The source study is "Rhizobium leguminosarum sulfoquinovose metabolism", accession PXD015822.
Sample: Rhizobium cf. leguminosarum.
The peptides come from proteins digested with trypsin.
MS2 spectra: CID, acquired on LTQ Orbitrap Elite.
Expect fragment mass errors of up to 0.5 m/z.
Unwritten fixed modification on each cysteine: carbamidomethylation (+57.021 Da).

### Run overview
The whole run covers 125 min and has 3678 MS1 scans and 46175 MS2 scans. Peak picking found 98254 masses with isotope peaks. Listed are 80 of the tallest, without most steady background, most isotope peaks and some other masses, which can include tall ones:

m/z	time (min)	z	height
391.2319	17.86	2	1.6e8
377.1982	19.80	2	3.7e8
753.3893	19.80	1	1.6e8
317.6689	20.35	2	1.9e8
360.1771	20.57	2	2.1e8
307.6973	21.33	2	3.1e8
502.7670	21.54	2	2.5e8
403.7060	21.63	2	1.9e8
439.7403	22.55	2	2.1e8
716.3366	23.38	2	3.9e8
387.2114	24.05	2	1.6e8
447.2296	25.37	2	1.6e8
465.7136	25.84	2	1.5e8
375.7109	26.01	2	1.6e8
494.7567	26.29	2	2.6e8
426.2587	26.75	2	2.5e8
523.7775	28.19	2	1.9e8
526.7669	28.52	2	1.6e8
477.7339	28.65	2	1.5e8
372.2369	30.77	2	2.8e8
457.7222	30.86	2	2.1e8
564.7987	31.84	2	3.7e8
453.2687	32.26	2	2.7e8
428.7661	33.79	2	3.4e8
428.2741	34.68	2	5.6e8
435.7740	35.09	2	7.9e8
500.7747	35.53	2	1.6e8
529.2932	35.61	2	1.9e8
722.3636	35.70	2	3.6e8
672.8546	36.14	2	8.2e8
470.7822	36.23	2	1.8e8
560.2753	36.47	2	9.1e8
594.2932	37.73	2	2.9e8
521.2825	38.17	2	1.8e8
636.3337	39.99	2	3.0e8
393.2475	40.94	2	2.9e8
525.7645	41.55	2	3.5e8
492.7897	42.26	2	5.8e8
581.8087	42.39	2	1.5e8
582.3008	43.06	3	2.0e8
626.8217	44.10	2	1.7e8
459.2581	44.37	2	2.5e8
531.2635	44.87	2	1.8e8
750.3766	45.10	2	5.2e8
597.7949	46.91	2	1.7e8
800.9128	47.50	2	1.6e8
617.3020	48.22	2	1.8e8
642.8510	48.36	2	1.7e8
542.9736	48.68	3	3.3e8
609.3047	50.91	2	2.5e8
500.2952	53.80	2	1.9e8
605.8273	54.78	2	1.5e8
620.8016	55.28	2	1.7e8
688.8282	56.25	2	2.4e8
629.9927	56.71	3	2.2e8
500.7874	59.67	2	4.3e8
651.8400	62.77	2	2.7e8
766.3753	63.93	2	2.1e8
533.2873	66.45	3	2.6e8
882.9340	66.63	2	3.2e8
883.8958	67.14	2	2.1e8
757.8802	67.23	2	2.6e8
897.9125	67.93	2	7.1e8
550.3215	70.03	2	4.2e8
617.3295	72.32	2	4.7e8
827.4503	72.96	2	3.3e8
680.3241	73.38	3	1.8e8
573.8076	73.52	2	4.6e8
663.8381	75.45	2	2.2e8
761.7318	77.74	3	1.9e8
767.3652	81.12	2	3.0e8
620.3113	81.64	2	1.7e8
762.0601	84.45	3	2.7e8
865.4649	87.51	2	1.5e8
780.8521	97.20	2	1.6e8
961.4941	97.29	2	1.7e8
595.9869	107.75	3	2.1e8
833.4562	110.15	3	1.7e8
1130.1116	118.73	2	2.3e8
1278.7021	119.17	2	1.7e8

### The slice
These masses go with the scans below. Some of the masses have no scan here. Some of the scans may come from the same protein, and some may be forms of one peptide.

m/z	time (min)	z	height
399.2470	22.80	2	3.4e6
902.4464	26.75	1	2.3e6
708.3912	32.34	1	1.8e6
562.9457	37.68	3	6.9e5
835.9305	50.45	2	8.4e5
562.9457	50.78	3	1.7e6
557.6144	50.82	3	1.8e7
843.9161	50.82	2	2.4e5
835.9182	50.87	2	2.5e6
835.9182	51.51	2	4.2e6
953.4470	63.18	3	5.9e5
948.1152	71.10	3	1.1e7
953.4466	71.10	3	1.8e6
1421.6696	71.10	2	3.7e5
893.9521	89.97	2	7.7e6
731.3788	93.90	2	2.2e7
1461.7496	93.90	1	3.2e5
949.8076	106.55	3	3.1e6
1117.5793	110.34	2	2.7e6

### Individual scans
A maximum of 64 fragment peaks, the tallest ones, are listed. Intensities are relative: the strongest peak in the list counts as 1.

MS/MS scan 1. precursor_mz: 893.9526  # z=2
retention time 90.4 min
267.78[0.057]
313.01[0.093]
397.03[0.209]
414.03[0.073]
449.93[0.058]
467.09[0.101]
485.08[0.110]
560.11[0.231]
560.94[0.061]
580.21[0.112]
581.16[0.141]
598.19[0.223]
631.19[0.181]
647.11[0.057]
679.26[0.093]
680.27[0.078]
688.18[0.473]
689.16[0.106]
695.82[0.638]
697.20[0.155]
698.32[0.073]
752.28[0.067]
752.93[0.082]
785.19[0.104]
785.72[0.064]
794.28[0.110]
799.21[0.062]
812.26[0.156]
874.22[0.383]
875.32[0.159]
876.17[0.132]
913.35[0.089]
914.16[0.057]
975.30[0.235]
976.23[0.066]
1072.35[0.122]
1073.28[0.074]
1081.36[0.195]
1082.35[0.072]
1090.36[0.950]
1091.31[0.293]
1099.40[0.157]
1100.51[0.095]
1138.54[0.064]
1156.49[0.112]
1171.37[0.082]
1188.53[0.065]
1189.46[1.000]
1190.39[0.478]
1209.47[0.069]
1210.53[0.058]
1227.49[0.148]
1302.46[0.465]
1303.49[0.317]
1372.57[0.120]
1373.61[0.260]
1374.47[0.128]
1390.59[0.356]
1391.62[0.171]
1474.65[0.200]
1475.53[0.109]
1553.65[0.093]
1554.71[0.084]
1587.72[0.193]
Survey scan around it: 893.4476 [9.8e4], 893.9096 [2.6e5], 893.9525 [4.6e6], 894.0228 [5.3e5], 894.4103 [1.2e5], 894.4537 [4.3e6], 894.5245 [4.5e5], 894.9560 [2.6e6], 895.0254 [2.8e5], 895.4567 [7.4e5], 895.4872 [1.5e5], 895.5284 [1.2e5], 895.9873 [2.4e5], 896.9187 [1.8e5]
What it could be:
* AQLTAIVDTWGAYYSK [99%]
Source protein: BMP family ABC transporter substrate-binding protein (HLI17_25365, A0A7Y2R8X7, Rhizobium laguerreae)
Marked peaks:
y10	1189.46
y9	1090.36
y10 isotope	1190.39
y6	688.18
y11	1302.46
y7	874.22
b13	1390.59
y11 isotope	1303.49
y9 isotope	1091.31
y12	1373.61
y8	975.30
y4	560.11
b6	598.19
y3 or b4-NH3	397.03
y13	1474.65
b10-H2O	1081.36
y14	1587.72
y5	631.19
b13 isotope	1391.62
y7 isotope	875.32
b10	1099.40
b8	812.26
b7	697.20
b12	1227.49
b6-NH3	581.16
y12 isotope	1374.47
y9-H2O	1072.35
b13-H2O	1372.57
b6-H2O	580.21
b11	1156.49
b5	485.08
b8-H2O or y14++	794.28
y13 isotope	1475.53
y6 isotope	689.16
b5-H2O	467.09
b10 isotope	1100.51
b7-H2O	679.26
b14	1553.65
b3	313.01
b9	913.35
b14 isotope	1554.71
y10-H2O	1171.37
b4	414.03
b7 isotope	698.32
b12-H2O	1209.47
y8 isotope	976.23
b11-H2O	1138.54
y4 isotope	560.94
b9 isotope	914.16

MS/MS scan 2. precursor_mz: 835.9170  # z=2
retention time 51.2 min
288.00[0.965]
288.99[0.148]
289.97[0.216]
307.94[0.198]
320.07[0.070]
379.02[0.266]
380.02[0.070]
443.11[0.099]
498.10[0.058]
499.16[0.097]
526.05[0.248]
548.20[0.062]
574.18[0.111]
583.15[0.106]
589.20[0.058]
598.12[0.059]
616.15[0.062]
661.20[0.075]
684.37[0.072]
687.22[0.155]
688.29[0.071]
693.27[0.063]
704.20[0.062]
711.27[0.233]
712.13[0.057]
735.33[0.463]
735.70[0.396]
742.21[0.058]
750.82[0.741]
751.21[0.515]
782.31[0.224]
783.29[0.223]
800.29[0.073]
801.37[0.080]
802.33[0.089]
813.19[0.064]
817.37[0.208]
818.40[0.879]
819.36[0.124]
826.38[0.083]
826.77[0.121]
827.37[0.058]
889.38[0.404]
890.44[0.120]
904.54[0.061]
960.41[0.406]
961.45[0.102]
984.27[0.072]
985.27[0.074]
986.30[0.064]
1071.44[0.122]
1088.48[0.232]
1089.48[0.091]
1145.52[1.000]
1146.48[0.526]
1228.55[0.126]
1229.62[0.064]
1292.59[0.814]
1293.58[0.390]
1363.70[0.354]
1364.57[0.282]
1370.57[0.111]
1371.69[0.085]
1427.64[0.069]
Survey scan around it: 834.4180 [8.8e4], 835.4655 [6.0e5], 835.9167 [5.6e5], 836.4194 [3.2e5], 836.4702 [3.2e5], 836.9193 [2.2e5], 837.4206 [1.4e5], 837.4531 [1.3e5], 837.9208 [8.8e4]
What it could be:
* GIHAFGQASDMIAAGPK [99%]
Source protein: BMP family ABC transporter substrate-binding protein (HLI17_25365, A0A7Y2R8X7, Rhizobium laguerreae)
Marked peaks:
y12	1145.52
y13	1292.59
y15++	750.82
y12 isotope	1146.48
y10	960.41
y9	889.38
y13 isotope	1293.58
y14	1363.70
y14 isotope	1364.57
b4	379.02
b7	711.27
y11	1088.48
b8	782.31
b3-H2O	289.97
y7	687.22
b12	1228.55
y11-NH3	1071.44
precursor-H2O++	826.77
y9 isotope	890.44
b14	1370.57
b6	583.15
y10 isotope	961.45
y5	443.11
y11 isotope	1089.48
y8	802.33
b14 isotope	1371.69
b10	984.27
y7 isotope	688.29
b4 isotope	380.02
b15	1427.64
b12 isotope	1229.62
b7-H2O	693.27
a5	498.10
b7 isotope	712.13

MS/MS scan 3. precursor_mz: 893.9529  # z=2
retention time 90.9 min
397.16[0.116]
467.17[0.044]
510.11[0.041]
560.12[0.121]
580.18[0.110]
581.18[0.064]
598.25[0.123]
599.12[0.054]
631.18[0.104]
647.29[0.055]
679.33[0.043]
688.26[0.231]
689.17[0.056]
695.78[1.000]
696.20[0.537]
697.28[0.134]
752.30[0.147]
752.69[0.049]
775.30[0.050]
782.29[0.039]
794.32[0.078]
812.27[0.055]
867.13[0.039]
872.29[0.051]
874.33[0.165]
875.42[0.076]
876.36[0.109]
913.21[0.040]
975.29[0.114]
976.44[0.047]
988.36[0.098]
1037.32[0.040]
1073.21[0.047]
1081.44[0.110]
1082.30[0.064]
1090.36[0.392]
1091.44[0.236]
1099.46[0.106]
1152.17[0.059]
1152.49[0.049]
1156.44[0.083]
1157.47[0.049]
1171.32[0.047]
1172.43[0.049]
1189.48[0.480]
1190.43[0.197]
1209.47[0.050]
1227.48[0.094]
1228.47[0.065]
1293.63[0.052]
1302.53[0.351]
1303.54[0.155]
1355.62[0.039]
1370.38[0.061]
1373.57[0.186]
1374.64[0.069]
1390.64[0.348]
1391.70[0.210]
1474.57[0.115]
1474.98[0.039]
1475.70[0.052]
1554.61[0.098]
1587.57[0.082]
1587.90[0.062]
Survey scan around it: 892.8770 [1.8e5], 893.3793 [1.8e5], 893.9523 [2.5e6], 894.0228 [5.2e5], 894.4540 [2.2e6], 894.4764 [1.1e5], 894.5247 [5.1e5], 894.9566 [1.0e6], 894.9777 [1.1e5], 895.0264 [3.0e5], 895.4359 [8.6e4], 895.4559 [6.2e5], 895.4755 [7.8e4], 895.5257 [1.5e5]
The same precursor as scan 1. The peaks in common include that scan's y7, y8, y9, y10, y11, y12, y13 and y14.
What it could be:
* AQLTAIVDTWGAYYSK [99%]
Source protein: BMP family ABC transporter substrate-binding protein (HLI17_25365, A0A7Y2R8X7, Rhizobium laguerreae)
Marked peaks:
y10	1189.48
y9	1090.36
y11	1302.53
b13	1390.64
y9 isotope	1091.44
y6	688.26
b13 isotope	1391.70
y10 isotope	1190.43
y12	1373.57
y7	874.33
y11 isotope	1303.54
b7	697.28
b6	598.25
y4	560.12
y3 or b4-NH3	397.16
y13	1474.57
y8	975.29
b6-H2O	580.18
b10-H2O	1081.44
b10	1099.46
y5	631.18
b12	1227.48
b11	1156.44
y14	1587.57
y7 isotope	875.42
y12 isotope	1374.64
b12 isotope	1228.47
b10-H2O isotope	1082.30
y6 isotope	689.17
b8	812.27
b6 isotope	599.12
b12-H2O	1209.47
y10-NH3	1172.43
b11 isotope	1157.47
y8 isotope	976.44
b5-H2O	467.17
b7-H2O	679.33
y12-H2O	1355.62

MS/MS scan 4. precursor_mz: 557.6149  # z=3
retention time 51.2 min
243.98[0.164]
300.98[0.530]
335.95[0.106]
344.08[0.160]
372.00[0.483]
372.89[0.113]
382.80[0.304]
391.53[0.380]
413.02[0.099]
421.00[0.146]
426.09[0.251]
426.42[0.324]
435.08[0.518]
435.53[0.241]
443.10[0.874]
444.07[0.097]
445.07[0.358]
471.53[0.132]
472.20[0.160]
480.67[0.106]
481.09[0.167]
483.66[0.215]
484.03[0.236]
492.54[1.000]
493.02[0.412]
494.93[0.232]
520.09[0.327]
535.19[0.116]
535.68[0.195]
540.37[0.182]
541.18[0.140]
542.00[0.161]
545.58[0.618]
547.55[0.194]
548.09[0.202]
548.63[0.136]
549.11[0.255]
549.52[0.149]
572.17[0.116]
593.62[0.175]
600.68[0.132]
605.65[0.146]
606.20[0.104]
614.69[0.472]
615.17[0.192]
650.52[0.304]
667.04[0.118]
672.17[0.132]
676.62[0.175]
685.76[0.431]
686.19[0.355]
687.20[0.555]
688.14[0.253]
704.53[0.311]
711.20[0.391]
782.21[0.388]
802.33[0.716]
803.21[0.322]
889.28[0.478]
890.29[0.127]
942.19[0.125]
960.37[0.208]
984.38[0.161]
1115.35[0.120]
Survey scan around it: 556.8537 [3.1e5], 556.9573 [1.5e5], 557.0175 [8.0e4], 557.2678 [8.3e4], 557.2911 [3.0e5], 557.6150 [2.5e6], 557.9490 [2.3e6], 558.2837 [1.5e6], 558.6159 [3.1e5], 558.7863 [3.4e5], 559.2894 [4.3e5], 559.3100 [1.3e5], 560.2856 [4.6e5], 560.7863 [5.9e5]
Same neutral mass as scan 2, in a different charge state and at about the same time. Recurring here: scan 2's b7, b8, b10, y5, y7, y8, y9 and y10.
What it could be:
* GIHAFGQASDMIAAGPK [99%]
Source protein: BMP family ABC transporter substrate-binding protein (HLI17_25365, A0A7Y2R8X7, Rhizobium laguerreae)
Marked peaks:
b10++	492.54
y5	443.10
y8	802.33
y7	687.20
y3	300.98
b9++	435.08
y4	372.00
y9	889.28
b12++	614.69
b14++	685.76
b7	711.20
b8	782.21
b8++	391.53
y9++	445.07
y8 isotope	803.21
b13++	650.52
b11-H2O++	549.11
y7 isotope	688.14
y5-NH3 or b9-H2O++	426.09
b10-H2O++	483.66
y10	960.37
y10++	481.09
y2	243.98
b10	984.38
y7++	344.08
b12-H2O++	605.65
y9 isotope	890.29
b11	1115.35
y4 isotope	372.89
y5 isotope	444.07

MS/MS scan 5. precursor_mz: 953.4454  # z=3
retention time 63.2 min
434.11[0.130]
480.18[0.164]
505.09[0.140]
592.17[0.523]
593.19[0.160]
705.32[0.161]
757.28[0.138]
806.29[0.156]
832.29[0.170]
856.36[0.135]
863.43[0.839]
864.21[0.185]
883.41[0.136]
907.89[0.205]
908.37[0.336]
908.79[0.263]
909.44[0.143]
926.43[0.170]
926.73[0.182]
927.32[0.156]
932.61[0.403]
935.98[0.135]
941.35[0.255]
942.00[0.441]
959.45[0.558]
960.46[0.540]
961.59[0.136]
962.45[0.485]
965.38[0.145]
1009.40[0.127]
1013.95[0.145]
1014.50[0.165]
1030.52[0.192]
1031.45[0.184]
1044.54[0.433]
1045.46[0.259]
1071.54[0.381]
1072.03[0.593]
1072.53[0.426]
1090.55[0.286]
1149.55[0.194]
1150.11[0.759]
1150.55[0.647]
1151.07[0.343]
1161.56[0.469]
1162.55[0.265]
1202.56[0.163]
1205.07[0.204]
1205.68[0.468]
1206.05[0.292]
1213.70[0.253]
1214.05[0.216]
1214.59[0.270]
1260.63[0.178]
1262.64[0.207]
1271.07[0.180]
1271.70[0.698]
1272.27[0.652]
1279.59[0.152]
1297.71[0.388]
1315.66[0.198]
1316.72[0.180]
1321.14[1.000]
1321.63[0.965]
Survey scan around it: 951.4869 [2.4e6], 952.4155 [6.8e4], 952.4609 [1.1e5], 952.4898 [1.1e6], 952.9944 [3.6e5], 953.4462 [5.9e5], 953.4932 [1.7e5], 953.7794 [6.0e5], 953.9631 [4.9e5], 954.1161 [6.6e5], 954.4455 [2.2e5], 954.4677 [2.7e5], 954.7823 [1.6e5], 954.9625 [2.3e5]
What it could be:
* AM[Oxidation]VDQGVDVLTQHTDTTAPMQVAEER [90%]
Source protein: BMP family ABC transporter substrate-binding protein (HLI17_25365, A0A7Y2R8X7, Rhizobium laguerreae)
Marked peaks:
y8	959.45
b10	1044.54
y19++	1071.54
y16++	908.37
y11-H2O	1214.59
b10 isotope	1045.46
y22++ or b23++	1213.70
y21++	1149.55
y9	1030.52
y23++	1271.07
b8	832.29
y18++	1013.95

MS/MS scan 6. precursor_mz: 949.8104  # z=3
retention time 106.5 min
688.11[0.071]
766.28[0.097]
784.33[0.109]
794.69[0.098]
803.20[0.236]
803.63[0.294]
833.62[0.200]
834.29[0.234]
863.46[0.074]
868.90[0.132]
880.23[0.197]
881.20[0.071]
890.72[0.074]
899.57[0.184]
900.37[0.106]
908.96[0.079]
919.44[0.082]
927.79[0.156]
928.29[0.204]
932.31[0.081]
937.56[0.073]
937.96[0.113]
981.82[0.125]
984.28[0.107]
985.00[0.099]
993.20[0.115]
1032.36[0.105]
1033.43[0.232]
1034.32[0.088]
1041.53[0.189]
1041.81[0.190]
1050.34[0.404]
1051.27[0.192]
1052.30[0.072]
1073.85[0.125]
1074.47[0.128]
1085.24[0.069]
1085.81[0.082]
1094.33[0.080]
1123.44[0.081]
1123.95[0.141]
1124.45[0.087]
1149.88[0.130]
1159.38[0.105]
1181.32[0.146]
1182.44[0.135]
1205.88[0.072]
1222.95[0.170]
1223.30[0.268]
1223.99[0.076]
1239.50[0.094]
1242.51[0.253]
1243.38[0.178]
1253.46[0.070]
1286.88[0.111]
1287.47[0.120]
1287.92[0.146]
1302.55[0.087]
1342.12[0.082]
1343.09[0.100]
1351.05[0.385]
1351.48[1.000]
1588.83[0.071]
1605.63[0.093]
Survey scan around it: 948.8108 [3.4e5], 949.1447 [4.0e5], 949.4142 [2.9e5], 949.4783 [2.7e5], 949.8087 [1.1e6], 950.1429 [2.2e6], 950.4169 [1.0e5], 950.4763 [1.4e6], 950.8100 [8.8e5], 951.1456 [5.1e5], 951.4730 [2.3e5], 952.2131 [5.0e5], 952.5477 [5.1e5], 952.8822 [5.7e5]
What it could be:
* NHGAAYIASFPIPEVVMGINSFEQGAK [99%]
Source protein: BMP family ABC transporter substrate-binding protein (HLI17_25365, A0A7Y2R8X7, Rhizobium laguerreae)
Marked peaks:
b26++	1351.48
y10	1050.34
y15++	803.63
b23++	1223.30
b12	1242.51
b16++	834.29
b18++	928.29
y8	880.23
y10 isotope	1051.27
b20++	1041.81
b17++ or y17-H2O++	899.57
b12 isotope	1243.38
y11	1181.32
y11 isotope	1182.44
y18++	981.82
b24++	1287.47
y9	993.20
b15++	784.33
b19++	984.28
y7	766.28
y15	1605.63
b26-H2O++	1342.12
y17++	908.96
y8 isotope	881.20
b21++	1085.24

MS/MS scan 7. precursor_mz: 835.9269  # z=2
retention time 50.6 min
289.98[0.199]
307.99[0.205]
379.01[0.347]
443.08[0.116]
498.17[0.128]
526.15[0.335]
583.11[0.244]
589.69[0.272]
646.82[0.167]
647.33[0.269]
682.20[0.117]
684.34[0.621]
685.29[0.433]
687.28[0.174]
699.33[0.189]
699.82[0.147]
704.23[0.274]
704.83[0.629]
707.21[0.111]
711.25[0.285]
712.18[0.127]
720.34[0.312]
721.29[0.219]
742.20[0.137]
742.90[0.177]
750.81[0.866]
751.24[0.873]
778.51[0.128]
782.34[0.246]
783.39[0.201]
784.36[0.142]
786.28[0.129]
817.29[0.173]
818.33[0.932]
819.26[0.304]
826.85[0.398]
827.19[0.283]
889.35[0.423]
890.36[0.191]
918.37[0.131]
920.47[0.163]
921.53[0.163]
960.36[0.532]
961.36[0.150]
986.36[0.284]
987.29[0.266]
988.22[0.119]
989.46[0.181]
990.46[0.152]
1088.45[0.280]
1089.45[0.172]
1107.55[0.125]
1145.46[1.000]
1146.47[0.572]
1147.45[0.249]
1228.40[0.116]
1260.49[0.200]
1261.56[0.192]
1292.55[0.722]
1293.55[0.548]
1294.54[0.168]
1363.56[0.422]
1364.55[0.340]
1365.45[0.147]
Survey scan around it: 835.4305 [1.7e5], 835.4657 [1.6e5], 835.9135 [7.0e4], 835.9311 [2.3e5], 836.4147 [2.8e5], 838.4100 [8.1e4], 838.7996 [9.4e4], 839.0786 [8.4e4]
Same neutral mass as scan 4, at another charge. Recurring here: scan 4's b7, b8, y5, y7, y9 and y10.
What it could be:
* GIHAFGQASDMIAAGPK [90%]
Source protein: BMP family ABC transporter substrate-binding protein (HLI17_25365, A0A7Y2R8X7, Rhizobium laguerreae)
Marked peaks:
y12	1145.46
y15++	751.24
y13	1292.55
y12 isotope	1146.47
y13 isotope	1293.55
y10	960.36
y9	889.35
y14	1363.56
precursor-H2O++	826.85
b4	379.01
y14 isotope	1364.55
b5	526.15
b7	711.25
y11	1088.45
b8	782.34
b6	583.11
b3	307.99
b3-H2O	289.98
y9 isotope	890.36
y7	687.28
y11 isotope	1089.45
y13++	646.82
y10 isotope	961.36
a5	498.17
b7 isotope	712.18
y14++	682.20
b12	1228.40
y5	443.08

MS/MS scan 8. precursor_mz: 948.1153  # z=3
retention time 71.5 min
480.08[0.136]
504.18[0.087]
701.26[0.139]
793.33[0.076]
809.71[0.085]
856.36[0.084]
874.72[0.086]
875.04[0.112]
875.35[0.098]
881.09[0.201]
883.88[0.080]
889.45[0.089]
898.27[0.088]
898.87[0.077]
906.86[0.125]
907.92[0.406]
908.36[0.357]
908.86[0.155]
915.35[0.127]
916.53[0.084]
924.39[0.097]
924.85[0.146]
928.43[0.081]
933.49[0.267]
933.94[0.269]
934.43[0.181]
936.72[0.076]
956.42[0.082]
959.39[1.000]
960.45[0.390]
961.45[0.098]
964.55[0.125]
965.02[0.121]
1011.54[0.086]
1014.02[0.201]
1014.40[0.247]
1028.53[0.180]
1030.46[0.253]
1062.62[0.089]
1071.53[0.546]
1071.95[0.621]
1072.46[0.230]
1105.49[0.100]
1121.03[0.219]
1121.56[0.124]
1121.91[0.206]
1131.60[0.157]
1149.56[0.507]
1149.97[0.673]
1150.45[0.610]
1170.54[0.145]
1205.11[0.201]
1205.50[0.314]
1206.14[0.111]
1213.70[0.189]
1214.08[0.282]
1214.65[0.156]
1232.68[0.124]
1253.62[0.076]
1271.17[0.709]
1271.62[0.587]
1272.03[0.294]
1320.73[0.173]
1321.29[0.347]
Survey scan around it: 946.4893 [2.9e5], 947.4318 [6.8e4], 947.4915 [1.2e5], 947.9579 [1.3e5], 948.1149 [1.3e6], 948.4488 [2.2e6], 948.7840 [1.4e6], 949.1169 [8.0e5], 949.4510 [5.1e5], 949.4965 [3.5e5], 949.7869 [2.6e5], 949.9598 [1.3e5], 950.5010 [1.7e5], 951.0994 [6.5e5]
Against scan 5, the neutral mass is about 15.99 Da lighter. The peaks in common include that scan's y8, y9, y16++, y18++, y19++, y21++ and y23++. Shifted by that mass: scan 5's b10 to 1028.53.
What it could be:
* AMVDQGVDVLTQHTDTTAPMQVAEER [99%]
Source protein: BMP family ABC transporter substrate-binding protein (HLI17_25365, A0A7Y2R8X7, Rhizobium laguerreae)
Marked peaks:
y8	959.39
y23++	1271.17
y21++	1149.97
y19++	1071.95
y16++	907.92
y8 isotope	960.45
b23++	1205.50
y22++	1214.08
y9	1030.46
y18++	1014.40
y24+++	881.09
b10	1028.53
y24++	1320.73
y10	1131.60
b22++	1170.54
b7	701.26
b9	915.35
b17++	906.86
y17++	964.55
y11	1232.68
y4	504.18
b10-NH3	1011.54
y22+++	809.71
b16++	856.36
b9 isotope	916.53
y16-H2O++	898.87
y14++	793.33

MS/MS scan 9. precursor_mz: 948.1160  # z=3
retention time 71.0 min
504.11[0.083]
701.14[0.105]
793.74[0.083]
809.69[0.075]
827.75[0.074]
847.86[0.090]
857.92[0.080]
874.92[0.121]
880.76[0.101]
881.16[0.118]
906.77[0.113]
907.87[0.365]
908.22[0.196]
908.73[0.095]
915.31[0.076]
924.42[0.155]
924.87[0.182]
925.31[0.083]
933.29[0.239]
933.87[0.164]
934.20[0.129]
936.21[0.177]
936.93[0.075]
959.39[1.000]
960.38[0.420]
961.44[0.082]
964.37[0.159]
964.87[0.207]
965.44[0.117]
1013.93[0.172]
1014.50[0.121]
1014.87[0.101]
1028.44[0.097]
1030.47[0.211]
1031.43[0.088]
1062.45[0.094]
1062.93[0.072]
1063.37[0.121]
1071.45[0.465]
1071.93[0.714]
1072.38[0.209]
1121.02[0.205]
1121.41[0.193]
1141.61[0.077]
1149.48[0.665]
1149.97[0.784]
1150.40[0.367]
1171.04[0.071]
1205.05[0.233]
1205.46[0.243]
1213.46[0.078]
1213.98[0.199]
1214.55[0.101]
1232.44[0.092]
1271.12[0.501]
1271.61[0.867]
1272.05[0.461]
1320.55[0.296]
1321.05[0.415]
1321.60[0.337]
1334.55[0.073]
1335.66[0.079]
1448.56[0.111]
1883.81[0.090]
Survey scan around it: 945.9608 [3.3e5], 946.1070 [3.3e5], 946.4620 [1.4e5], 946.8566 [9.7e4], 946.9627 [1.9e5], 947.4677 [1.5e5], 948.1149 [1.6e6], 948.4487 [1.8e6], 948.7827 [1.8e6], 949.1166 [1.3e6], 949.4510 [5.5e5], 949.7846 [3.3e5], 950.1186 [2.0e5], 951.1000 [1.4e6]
The same precursor as scan 8. The peaks in common include scan 8's y17++, y18++, y19++, y21++, y22++, y22+++, y23++ and y24++.
What it could be:
* AMVDQGVDVLTQHTDTTAPMQVAEER [99%]
Source protein: BMP family ABC transporter substrate-binding protein (HLI17_25365, A0A7Y2R8X7, Rhizobium laguerreae)
Marked peaks:
y8	959.39
y21++	1149.97
y19++	1071.93
y23++	1271.12
y8 isotope	960.38
y24++	1321.05
y16++	907.87
y9	1030.47
y17++	964.87
y22++	1213.98
y20++	1121.41
y18++	1013.93
b17++	906.77
y13	1448.56
b7	701.14
y11-H2O	1214.55
b10	1028.44
y11	1232.44
b18	1883.81
y9 isotope	1031.43
y14++	793.74
y4	504.11
b9	915.31
y22+++	809.69
b25++	1334.55

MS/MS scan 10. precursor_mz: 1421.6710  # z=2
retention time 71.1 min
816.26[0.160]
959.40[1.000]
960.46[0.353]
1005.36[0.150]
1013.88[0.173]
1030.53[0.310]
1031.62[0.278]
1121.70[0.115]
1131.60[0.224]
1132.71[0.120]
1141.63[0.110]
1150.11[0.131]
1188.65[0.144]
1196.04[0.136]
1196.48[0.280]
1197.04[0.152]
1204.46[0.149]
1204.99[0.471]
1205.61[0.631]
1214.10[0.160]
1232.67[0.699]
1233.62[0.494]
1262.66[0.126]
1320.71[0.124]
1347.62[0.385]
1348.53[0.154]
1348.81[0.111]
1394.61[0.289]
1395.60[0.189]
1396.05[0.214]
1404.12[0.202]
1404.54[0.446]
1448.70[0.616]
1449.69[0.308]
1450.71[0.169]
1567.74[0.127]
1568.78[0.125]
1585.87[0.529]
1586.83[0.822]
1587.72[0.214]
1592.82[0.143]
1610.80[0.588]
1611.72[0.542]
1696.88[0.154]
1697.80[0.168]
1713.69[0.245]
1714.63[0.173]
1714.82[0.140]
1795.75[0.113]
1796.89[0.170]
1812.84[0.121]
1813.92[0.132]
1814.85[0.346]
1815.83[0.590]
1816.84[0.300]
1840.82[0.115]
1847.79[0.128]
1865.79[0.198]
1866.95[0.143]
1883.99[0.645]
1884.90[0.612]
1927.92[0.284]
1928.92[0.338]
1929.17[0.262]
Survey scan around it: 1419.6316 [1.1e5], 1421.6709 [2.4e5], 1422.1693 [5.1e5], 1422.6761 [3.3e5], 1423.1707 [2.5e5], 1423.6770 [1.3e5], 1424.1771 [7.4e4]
Same neutral mass as scan 9, at another charge and at about the same time. The peaks in common include that scan's b18, y8, y9, y11, y13 and y24++.
What it could be:
* AMVDQGVDVLTQHTDTTAPMQVAEER [99%]
Source protein: BMP family ABC transporter substrate-binding protein (HLI17_25365, A0A7Y2R8X7, Rhizobium laguerreae)
Marked peaks:
y8	959.40
y11	1232.67
b18	1883.99
b23++	1205.61
y13	1448.70
b18 isotope	1884.90
b15	1610.80
b15 isotope	1611.72
y14	1585.87
y11 isotope	1233.62
y12	1347.62
y8 isotope	960.46
y16	1814.85
y17 isotope	1928.92
y9	1030.53
y13 isotope	1449.69
b13	1394.61
y17	1927.92
y15	1713.69
y10	1131.60
b13 isotope	1395.60
y15 isotope	1714.63
y16-H2O	1796.89
b8	816.26
y12 isotope	1348.53
b15-H2O	1592.82
b17 isotope	1813.92
y14-H2O	1567.74
y24++	1320.71
b17	1812.84
y10 isotope	1132.71

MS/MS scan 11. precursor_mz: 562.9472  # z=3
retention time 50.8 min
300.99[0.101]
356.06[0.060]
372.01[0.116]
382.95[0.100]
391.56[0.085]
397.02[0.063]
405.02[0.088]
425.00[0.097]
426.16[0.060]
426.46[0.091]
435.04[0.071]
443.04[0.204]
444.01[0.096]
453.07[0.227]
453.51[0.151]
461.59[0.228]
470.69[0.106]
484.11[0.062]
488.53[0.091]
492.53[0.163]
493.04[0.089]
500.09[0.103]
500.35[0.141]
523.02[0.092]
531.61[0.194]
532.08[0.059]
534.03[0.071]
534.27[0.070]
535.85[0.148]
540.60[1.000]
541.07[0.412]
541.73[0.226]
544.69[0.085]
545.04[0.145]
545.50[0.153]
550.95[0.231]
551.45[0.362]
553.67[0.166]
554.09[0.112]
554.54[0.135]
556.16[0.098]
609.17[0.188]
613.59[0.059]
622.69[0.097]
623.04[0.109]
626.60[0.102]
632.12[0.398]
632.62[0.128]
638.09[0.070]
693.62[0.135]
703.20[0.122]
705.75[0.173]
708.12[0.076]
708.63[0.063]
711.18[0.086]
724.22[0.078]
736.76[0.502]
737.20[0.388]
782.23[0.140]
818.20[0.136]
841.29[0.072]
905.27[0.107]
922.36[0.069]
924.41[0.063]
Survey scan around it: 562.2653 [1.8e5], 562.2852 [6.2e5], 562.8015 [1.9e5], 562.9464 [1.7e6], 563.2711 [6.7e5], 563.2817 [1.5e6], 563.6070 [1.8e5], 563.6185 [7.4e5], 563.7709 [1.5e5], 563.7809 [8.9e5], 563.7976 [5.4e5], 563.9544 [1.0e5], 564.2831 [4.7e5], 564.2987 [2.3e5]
Relative to scan 7, this peptide measures about 15.98 Da heavier. The peaks in common include that scan's b7, b8 and y5. Shifted by that mass: that scan's y7 to 703.20, y9 to 905.27.
What it could be:
* GIHAFGQASDM[Oxidation]IAAGPK [99%]
Source protein: BMP family ABC transporter substrate-binding protein (HLI17_25365, A0A7Y2R8X7, Rhizobium laguerreae)
Marked peaks:
y9++	453.07
y5	443.04
b10++	492.53
b8	782.23
y8	818.20
b14++	693.62
y7	703.20
y4	372.01
y9	905.27
y3	300.99
y6	556.16
b12++	622.69
y10++	488.53
b7	711.18
b8++	391.56
b9++	435.04
b7++	356.06
b12-H2O++	613.59

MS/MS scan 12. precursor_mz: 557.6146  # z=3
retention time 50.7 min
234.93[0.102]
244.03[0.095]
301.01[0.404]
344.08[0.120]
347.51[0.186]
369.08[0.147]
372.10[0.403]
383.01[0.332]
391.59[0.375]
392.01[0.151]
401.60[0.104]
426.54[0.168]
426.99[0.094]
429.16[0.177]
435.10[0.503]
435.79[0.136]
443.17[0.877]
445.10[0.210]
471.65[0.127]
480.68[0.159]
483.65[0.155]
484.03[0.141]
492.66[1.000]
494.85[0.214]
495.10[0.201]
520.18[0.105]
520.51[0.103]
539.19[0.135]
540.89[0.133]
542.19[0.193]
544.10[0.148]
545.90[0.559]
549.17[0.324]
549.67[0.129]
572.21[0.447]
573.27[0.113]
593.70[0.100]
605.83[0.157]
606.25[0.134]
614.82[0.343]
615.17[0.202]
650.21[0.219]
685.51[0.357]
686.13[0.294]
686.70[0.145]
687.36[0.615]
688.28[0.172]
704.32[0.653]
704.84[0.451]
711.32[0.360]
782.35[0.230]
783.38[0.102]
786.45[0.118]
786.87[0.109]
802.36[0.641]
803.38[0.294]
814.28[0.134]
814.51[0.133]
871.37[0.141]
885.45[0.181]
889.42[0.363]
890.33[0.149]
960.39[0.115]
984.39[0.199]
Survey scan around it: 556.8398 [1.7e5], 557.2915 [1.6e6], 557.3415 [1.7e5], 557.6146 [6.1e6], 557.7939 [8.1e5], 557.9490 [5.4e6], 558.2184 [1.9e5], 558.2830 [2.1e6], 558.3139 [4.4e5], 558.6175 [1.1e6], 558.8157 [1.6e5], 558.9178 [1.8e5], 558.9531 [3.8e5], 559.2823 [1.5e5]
The same precursor as scan 4. Shared peaks include that scan's y4, y5, y7, y8, y9, y9++, y10 and y10++.
What it could be:
* GIHAFGQASDMIAAGPK [99%]
Source protein: BMP family ABC transporter substrate-binding protein (HLI17_25365, A0A7Y2R8X7, Rhizobium laguerreae)
Marked peaks:
b10++	492.66
y5	443.17
y8	802.36
y7	687.36
b9++	435.10
y3	301.01
y4	372.10
b8++	391.59
y9	889.42
b7	711.32
b12++	614.82
b11-H2O++	549.17
b14++	686.13
y8 isotope	803.38
b8	782.35
b13++	650.21
y9++	445.10
b10	984.39
y7 isotope	688.28
y10++	480.68
b12-H2O++	605.83
b10-H2O++	483.65
y9 isotope	890.33
y10	960.39
y8++	401.60
b8 isotope	783.38
y2	244.03

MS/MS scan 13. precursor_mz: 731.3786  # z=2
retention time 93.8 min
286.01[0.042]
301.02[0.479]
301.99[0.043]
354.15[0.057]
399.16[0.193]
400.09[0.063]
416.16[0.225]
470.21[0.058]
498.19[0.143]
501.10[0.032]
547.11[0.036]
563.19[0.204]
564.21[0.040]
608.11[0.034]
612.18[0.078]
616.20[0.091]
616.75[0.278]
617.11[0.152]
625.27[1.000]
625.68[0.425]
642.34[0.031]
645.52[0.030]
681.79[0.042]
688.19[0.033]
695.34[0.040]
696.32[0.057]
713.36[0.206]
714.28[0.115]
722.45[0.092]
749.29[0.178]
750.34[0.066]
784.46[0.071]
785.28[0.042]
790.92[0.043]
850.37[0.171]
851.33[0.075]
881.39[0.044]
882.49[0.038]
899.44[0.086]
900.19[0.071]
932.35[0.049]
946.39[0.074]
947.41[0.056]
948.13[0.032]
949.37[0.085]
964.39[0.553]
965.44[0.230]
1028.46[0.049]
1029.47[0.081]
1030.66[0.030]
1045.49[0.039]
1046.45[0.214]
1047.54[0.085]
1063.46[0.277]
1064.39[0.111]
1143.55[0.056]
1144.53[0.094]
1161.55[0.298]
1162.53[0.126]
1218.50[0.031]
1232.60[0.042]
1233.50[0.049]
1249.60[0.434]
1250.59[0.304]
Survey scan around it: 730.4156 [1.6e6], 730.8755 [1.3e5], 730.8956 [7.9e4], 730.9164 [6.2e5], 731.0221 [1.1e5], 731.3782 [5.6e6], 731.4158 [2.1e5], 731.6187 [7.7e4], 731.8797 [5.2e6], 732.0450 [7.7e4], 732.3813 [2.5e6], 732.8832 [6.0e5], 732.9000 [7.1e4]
What it could be:
* VIWVNTWFDPGK [99%]
Source protein: BMP family ABC transporter substrate-binding protein (HLI17_25365, A0A7Y2R8X7, Rhizobium laguerreae)
Marked peaks:
y10++	625.27
y8	964.39
y3	301.02
y10	1249.60
y10 isotope	1250.59
b9	1161.55
y9	1063.46
y8 isotope	965.44
y4	416.16
b8	1046.45
b6	713.36
y5	563.19
b3	399.16
y6	749.29
y7	850.37
b4	498.19
b9 isotope	1162.53
b6 isotope	714.28
y9 isotope	1064.39
b9-NH3	1144.53
precursor-H2O++	722.45
y10-H2O++	616.20
b7	899.44
b8 isotope	1047.54
b8-NH3	1029.47
b5	612.18
y7 isotope	851.33
y8-H2O	946.39
y6 isotope	750.34
b3 isotope	400.09
a4	470.21
b6-NH3	696.32
b9-H2O	1143.55
b8-H2O	1028.46
b7-H2O	881.39
y11++	681.79
y10-NH3	1232.60
b6-H2O	695.34
y5 isotope	564.21
y9-H2O	1045.49
b8-NH3 isotope	1030.66

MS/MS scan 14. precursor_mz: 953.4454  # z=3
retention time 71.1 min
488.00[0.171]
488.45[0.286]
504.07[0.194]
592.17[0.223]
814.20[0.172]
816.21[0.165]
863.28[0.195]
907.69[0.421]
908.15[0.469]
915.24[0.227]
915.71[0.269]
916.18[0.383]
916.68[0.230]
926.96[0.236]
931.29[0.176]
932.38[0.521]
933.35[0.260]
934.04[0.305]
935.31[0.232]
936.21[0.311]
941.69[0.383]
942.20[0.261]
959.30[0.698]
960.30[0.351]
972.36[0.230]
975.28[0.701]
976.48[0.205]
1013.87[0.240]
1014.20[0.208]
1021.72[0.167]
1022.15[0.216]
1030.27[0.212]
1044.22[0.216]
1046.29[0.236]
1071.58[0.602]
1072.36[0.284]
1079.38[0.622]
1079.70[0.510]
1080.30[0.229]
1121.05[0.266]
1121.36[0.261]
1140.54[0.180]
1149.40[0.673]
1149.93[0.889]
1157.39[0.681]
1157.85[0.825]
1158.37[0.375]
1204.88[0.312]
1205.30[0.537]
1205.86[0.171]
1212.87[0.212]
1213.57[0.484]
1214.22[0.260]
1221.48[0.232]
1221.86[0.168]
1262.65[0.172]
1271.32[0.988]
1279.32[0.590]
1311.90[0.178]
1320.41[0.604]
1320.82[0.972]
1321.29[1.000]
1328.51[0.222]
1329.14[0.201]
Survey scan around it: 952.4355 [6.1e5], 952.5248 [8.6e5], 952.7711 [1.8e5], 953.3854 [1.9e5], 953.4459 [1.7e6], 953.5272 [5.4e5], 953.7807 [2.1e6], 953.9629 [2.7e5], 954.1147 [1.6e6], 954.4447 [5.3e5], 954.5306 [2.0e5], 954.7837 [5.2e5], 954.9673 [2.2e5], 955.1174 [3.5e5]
Relative to scan 10, the neutral mass is about 15.99 Da heavier. Recurring here: scan 10's b8. Moved by the same mass, divided by the ion's charge: scan 10's b23++ to 1213.57, y8 to 975.28, y9 to 1046.29, y24++ to 1328.51.
What it could be:
* AMVDQGVDVLTQHTDTTAPM[Oxidation]QVAEER [60%]
* AM[Oxidation]VDQGVDVLTQHTDTTAPMQVAEER [25%]
The peaks do not settle the modification site.
Source protein: BMP family ABC transporter substrate-binding protein (HLI17_25365, A0A7Y2R8X7, Rhizobium laguerreae)
Marked peaks (best match):
y21++	1157.85
y8	975.28
y19++	1079.38
y23++	1279.32
b23++	1213.57
y16++	916.18
y8++	488.45
y9	1046.29
y22++	1221.48
y17++	972.36
b9	915.24
y24++	1328.51
y18++	1022.15
y4	504.07
b8	816.21

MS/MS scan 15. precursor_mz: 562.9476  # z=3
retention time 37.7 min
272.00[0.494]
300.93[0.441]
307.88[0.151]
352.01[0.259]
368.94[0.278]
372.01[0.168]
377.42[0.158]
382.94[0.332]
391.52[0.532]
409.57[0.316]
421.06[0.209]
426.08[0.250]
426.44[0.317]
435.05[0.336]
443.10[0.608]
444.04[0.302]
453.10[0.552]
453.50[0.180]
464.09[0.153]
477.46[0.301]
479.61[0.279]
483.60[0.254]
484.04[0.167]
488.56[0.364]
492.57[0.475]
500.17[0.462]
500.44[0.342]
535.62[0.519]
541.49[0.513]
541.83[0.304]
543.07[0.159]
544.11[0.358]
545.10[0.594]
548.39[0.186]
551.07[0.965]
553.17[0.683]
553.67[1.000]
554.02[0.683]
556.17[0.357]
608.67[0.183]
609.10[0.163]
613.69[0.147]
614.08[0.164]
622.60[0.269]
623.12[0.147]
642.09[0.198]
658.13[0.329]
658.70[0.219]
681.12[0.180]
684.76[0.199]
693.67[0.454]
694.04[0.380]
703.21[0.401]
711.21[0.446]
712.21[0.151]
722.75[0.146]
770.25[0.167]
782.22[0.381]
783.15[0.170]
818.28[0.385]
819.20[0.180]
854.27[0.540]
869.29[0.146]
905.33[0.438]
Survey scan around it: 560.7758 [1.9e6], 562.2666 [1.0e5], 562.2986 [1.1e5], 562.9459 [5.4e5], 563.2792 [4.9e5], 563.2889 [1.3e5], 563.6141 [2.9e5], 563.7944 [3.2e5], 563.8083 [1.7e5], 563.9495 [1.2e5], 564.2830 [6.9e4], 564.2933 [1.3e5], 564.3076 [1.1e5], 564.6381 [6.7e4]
The same precursor as scan 11, but 13 min earlier. Shared peaks include that scan's y4, y5, y6, y7, y8, y9, y9++ and y10++.
What it could be:
* GIHAFGQASDM[Oxidation]IAAGPK [99%]
Source protein: BMP family ABC transporter substrate-binding protein (HLI17_25365, A0A7Y2R8X7, Rhizobium laguerreae)
Marked peaks:
y11++	553.17
y5	443.10
y9++	453.10
b8++	391.52
b10++	492.57
b14++	693.67
b7	711.21
y3	300.93
y9	905.33
y7	703.21
y8	818.28
b8	782.22
y10++	488.56
y6	556.17
b9++	435.05
b13++	658.13
y8++	409.57
y10-H2O++	479.61
b12++	622.60
y7++	352.01
b10-H2O++	483.60
y5-NH3 or b9-H2O++	426.08
b14-H2O++	684.76
y8 isotope	819.20
b8 isotope	783.15
y4	372.01
b7 isotope	712.21
b3	307.88
b12-H2O++	613.69
b9	869.29

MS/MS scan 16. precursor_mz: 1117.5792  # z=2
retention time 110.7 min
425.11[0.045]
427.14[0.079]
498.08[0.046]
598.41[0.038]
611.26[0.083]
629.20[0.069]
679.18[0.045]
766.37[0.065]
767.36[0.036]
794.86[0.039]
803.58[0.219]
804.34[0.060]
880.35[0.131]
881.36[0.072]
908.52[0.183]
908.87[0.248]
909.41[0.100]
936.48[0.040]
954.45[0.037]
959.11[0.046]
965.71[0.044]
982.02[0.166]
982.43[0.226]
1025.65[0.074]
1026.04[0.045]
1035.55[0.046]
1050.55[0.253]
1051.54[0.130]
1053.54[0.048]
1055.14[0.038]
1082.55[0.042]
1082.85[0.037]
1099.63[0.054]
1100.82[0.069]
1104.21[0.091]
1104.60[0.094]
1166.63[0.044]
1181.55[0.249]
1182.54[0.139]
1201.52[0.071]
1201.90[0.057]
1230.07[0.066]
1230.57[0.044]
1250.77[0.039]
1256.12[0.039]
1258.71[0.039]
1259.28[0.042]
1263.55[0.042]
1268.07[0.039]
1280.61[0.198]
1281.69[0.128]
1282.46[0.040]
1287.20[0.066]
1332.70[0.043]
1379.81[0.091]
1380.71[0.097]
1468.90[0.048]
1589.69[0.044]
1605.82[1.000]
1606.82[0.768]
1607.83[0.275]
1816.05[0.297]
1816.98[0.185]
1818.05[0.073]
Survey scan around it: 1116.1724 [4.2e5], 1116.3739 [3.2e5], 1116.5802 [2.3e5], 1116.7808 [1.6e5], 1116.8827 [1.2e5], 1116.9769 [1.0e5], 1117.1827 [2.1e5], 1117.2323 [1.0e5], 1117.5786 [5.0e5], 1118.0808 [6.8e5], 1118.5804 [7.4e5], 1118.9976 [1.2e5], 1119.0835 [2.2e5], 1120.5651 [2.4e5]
Relative to scan 6, the neutral mass is about 613.27 Da lighter. Shared peaks include that scan's y7, y8, y10, y11, y15, y15++ and y17++.
What it could be:
* IASFPIPEVVMGINSFEQGAK [99%]
Source protein: BMP family ABC transporter substrate-binding protein (HLI17_25365, A0A7Y2R8X7, Rhizobium laguerreae)
Marked peaks:
y15	1605.82
y15 isotope	1606.82
y17	1816.05
y10	1050.55
y11	1181.55
y17++	908.87
y18++	982.43
y15++	803.58
y12	1280.61
y17 isotope	1816.98
y11 isotope	1182.54
y8	880.35
y10 isotope	1051.54
y12 isotope	1281.69
y13 isotope	1380.71
y13	1379.81
b6-H2O	611.26
y8 isotope	881.36
y7	766.37
b14	1468.90
b10	1053.54
b10-H2O	1035.55
b11-H2O	1166.63
y12-NH3	1263.55
b9-H2O	936.48
b9	954.45
y7 isotope	767.36

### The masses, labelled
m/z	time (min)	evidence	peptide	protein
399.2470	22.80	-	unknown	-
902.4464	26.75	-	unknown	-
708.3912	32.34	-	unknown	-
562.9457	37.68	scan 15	GIHAFGQASDM[Oxidation]IAAGPK	BMP family ABC transporter substrate-binding protein (A0A7Y2R8X7)
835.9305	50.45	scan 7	GIHAFGQASDMIAAGPK	BMP family ABC transporter substrate-binding protein (A0A7Y2R8X7)
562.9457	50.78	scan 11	GIHAFGQASDM[Oxidation]IAAGPK	BMP family ABC transporter substrate-binding protein (A0A7Y2R8X7)
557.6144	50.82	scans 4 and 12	GIHAFGQASDMIAAGPK	BMP family ABC transporter substrate-binding protein (A0A7Y2R8X7)
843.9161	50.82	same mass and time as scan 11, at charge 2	GIHAFGQASDM[Oxidation]IAAGPK	BMP family ABC transporter substrate-binding protein (A0A7Y2R8X7)
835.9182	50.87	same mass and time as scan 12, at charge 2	GIHAFGQASDMIAAGPK	BMP family ABC transporter substrate-binding protein (A0A7Y2R8X7)
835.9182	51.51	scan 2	GIHAFGQASDMIAAGPK	BMP family ABC transporter substrate-binding protein (A0A7Y2R8X7)
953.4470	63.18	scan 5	AM[Oxidation]VDQGVDVLTQHTDTTAPMQVAEER	BMP family ABC transporter substrate-binding protein (A0A7Y2R8X7)
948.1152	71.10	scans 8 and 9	AMVDQGVDVLTQHTDTTAPMQVAEER	BMP family ABC transporter substrate-binding protein (A0A7Y2R8X7)
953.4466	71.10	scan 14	AMVDQGVDVLTQHTDTTAPM[Oxidation]QVAEER (site uncertain)	BMP family ABC transporter substrate-binding protein (A0A7Y2R8X7)
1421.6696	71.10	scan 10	AMVDQGVDVLTQHTDTTAPMQVAEER	BMP family ABC transporter substrate-binding protein (A0A7Y2R8X7)
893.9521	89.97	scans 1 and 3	AQLTAIVDTWGAYYSK	BMP family ABC transporter substrate-binding protein (A0A7Y2R8X7)
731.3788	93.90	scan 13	VIWVNTWFDPGK	BMP family ABC transporter substrate-binding protein (A0A7Y2R8X7)
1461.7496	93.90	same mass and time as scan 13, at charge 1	VIWVNTWFDPGK	BMP family ABC transporter substrate-binding protein (A0A7Y2R8X7)
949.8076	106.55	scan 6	NHGAAYIASFPIPEVVMGINSFEQGAK	BMP family ABC transporter substrate-binding protein (A0A7Y2R8X7)
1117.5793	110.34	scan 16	IASFPIPEVVMGINSFEQGAK	BMP family ABC transporter substrate-binding protein (A0A7Y2R8X7)

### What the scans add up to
- Scans 1, 2, 3, 4, 5, 6, 7, 8, 9, 10, 11, 12, 13, 14, 15 and 16: 6 peptides of BMP family ABC transporter substrate-binding protein (HLI17_25365, A0A7Y2R8X7, Rhizobium laguerreae). These scans cover residues 150-176, 186-197 and 204-262 of its 358 residues.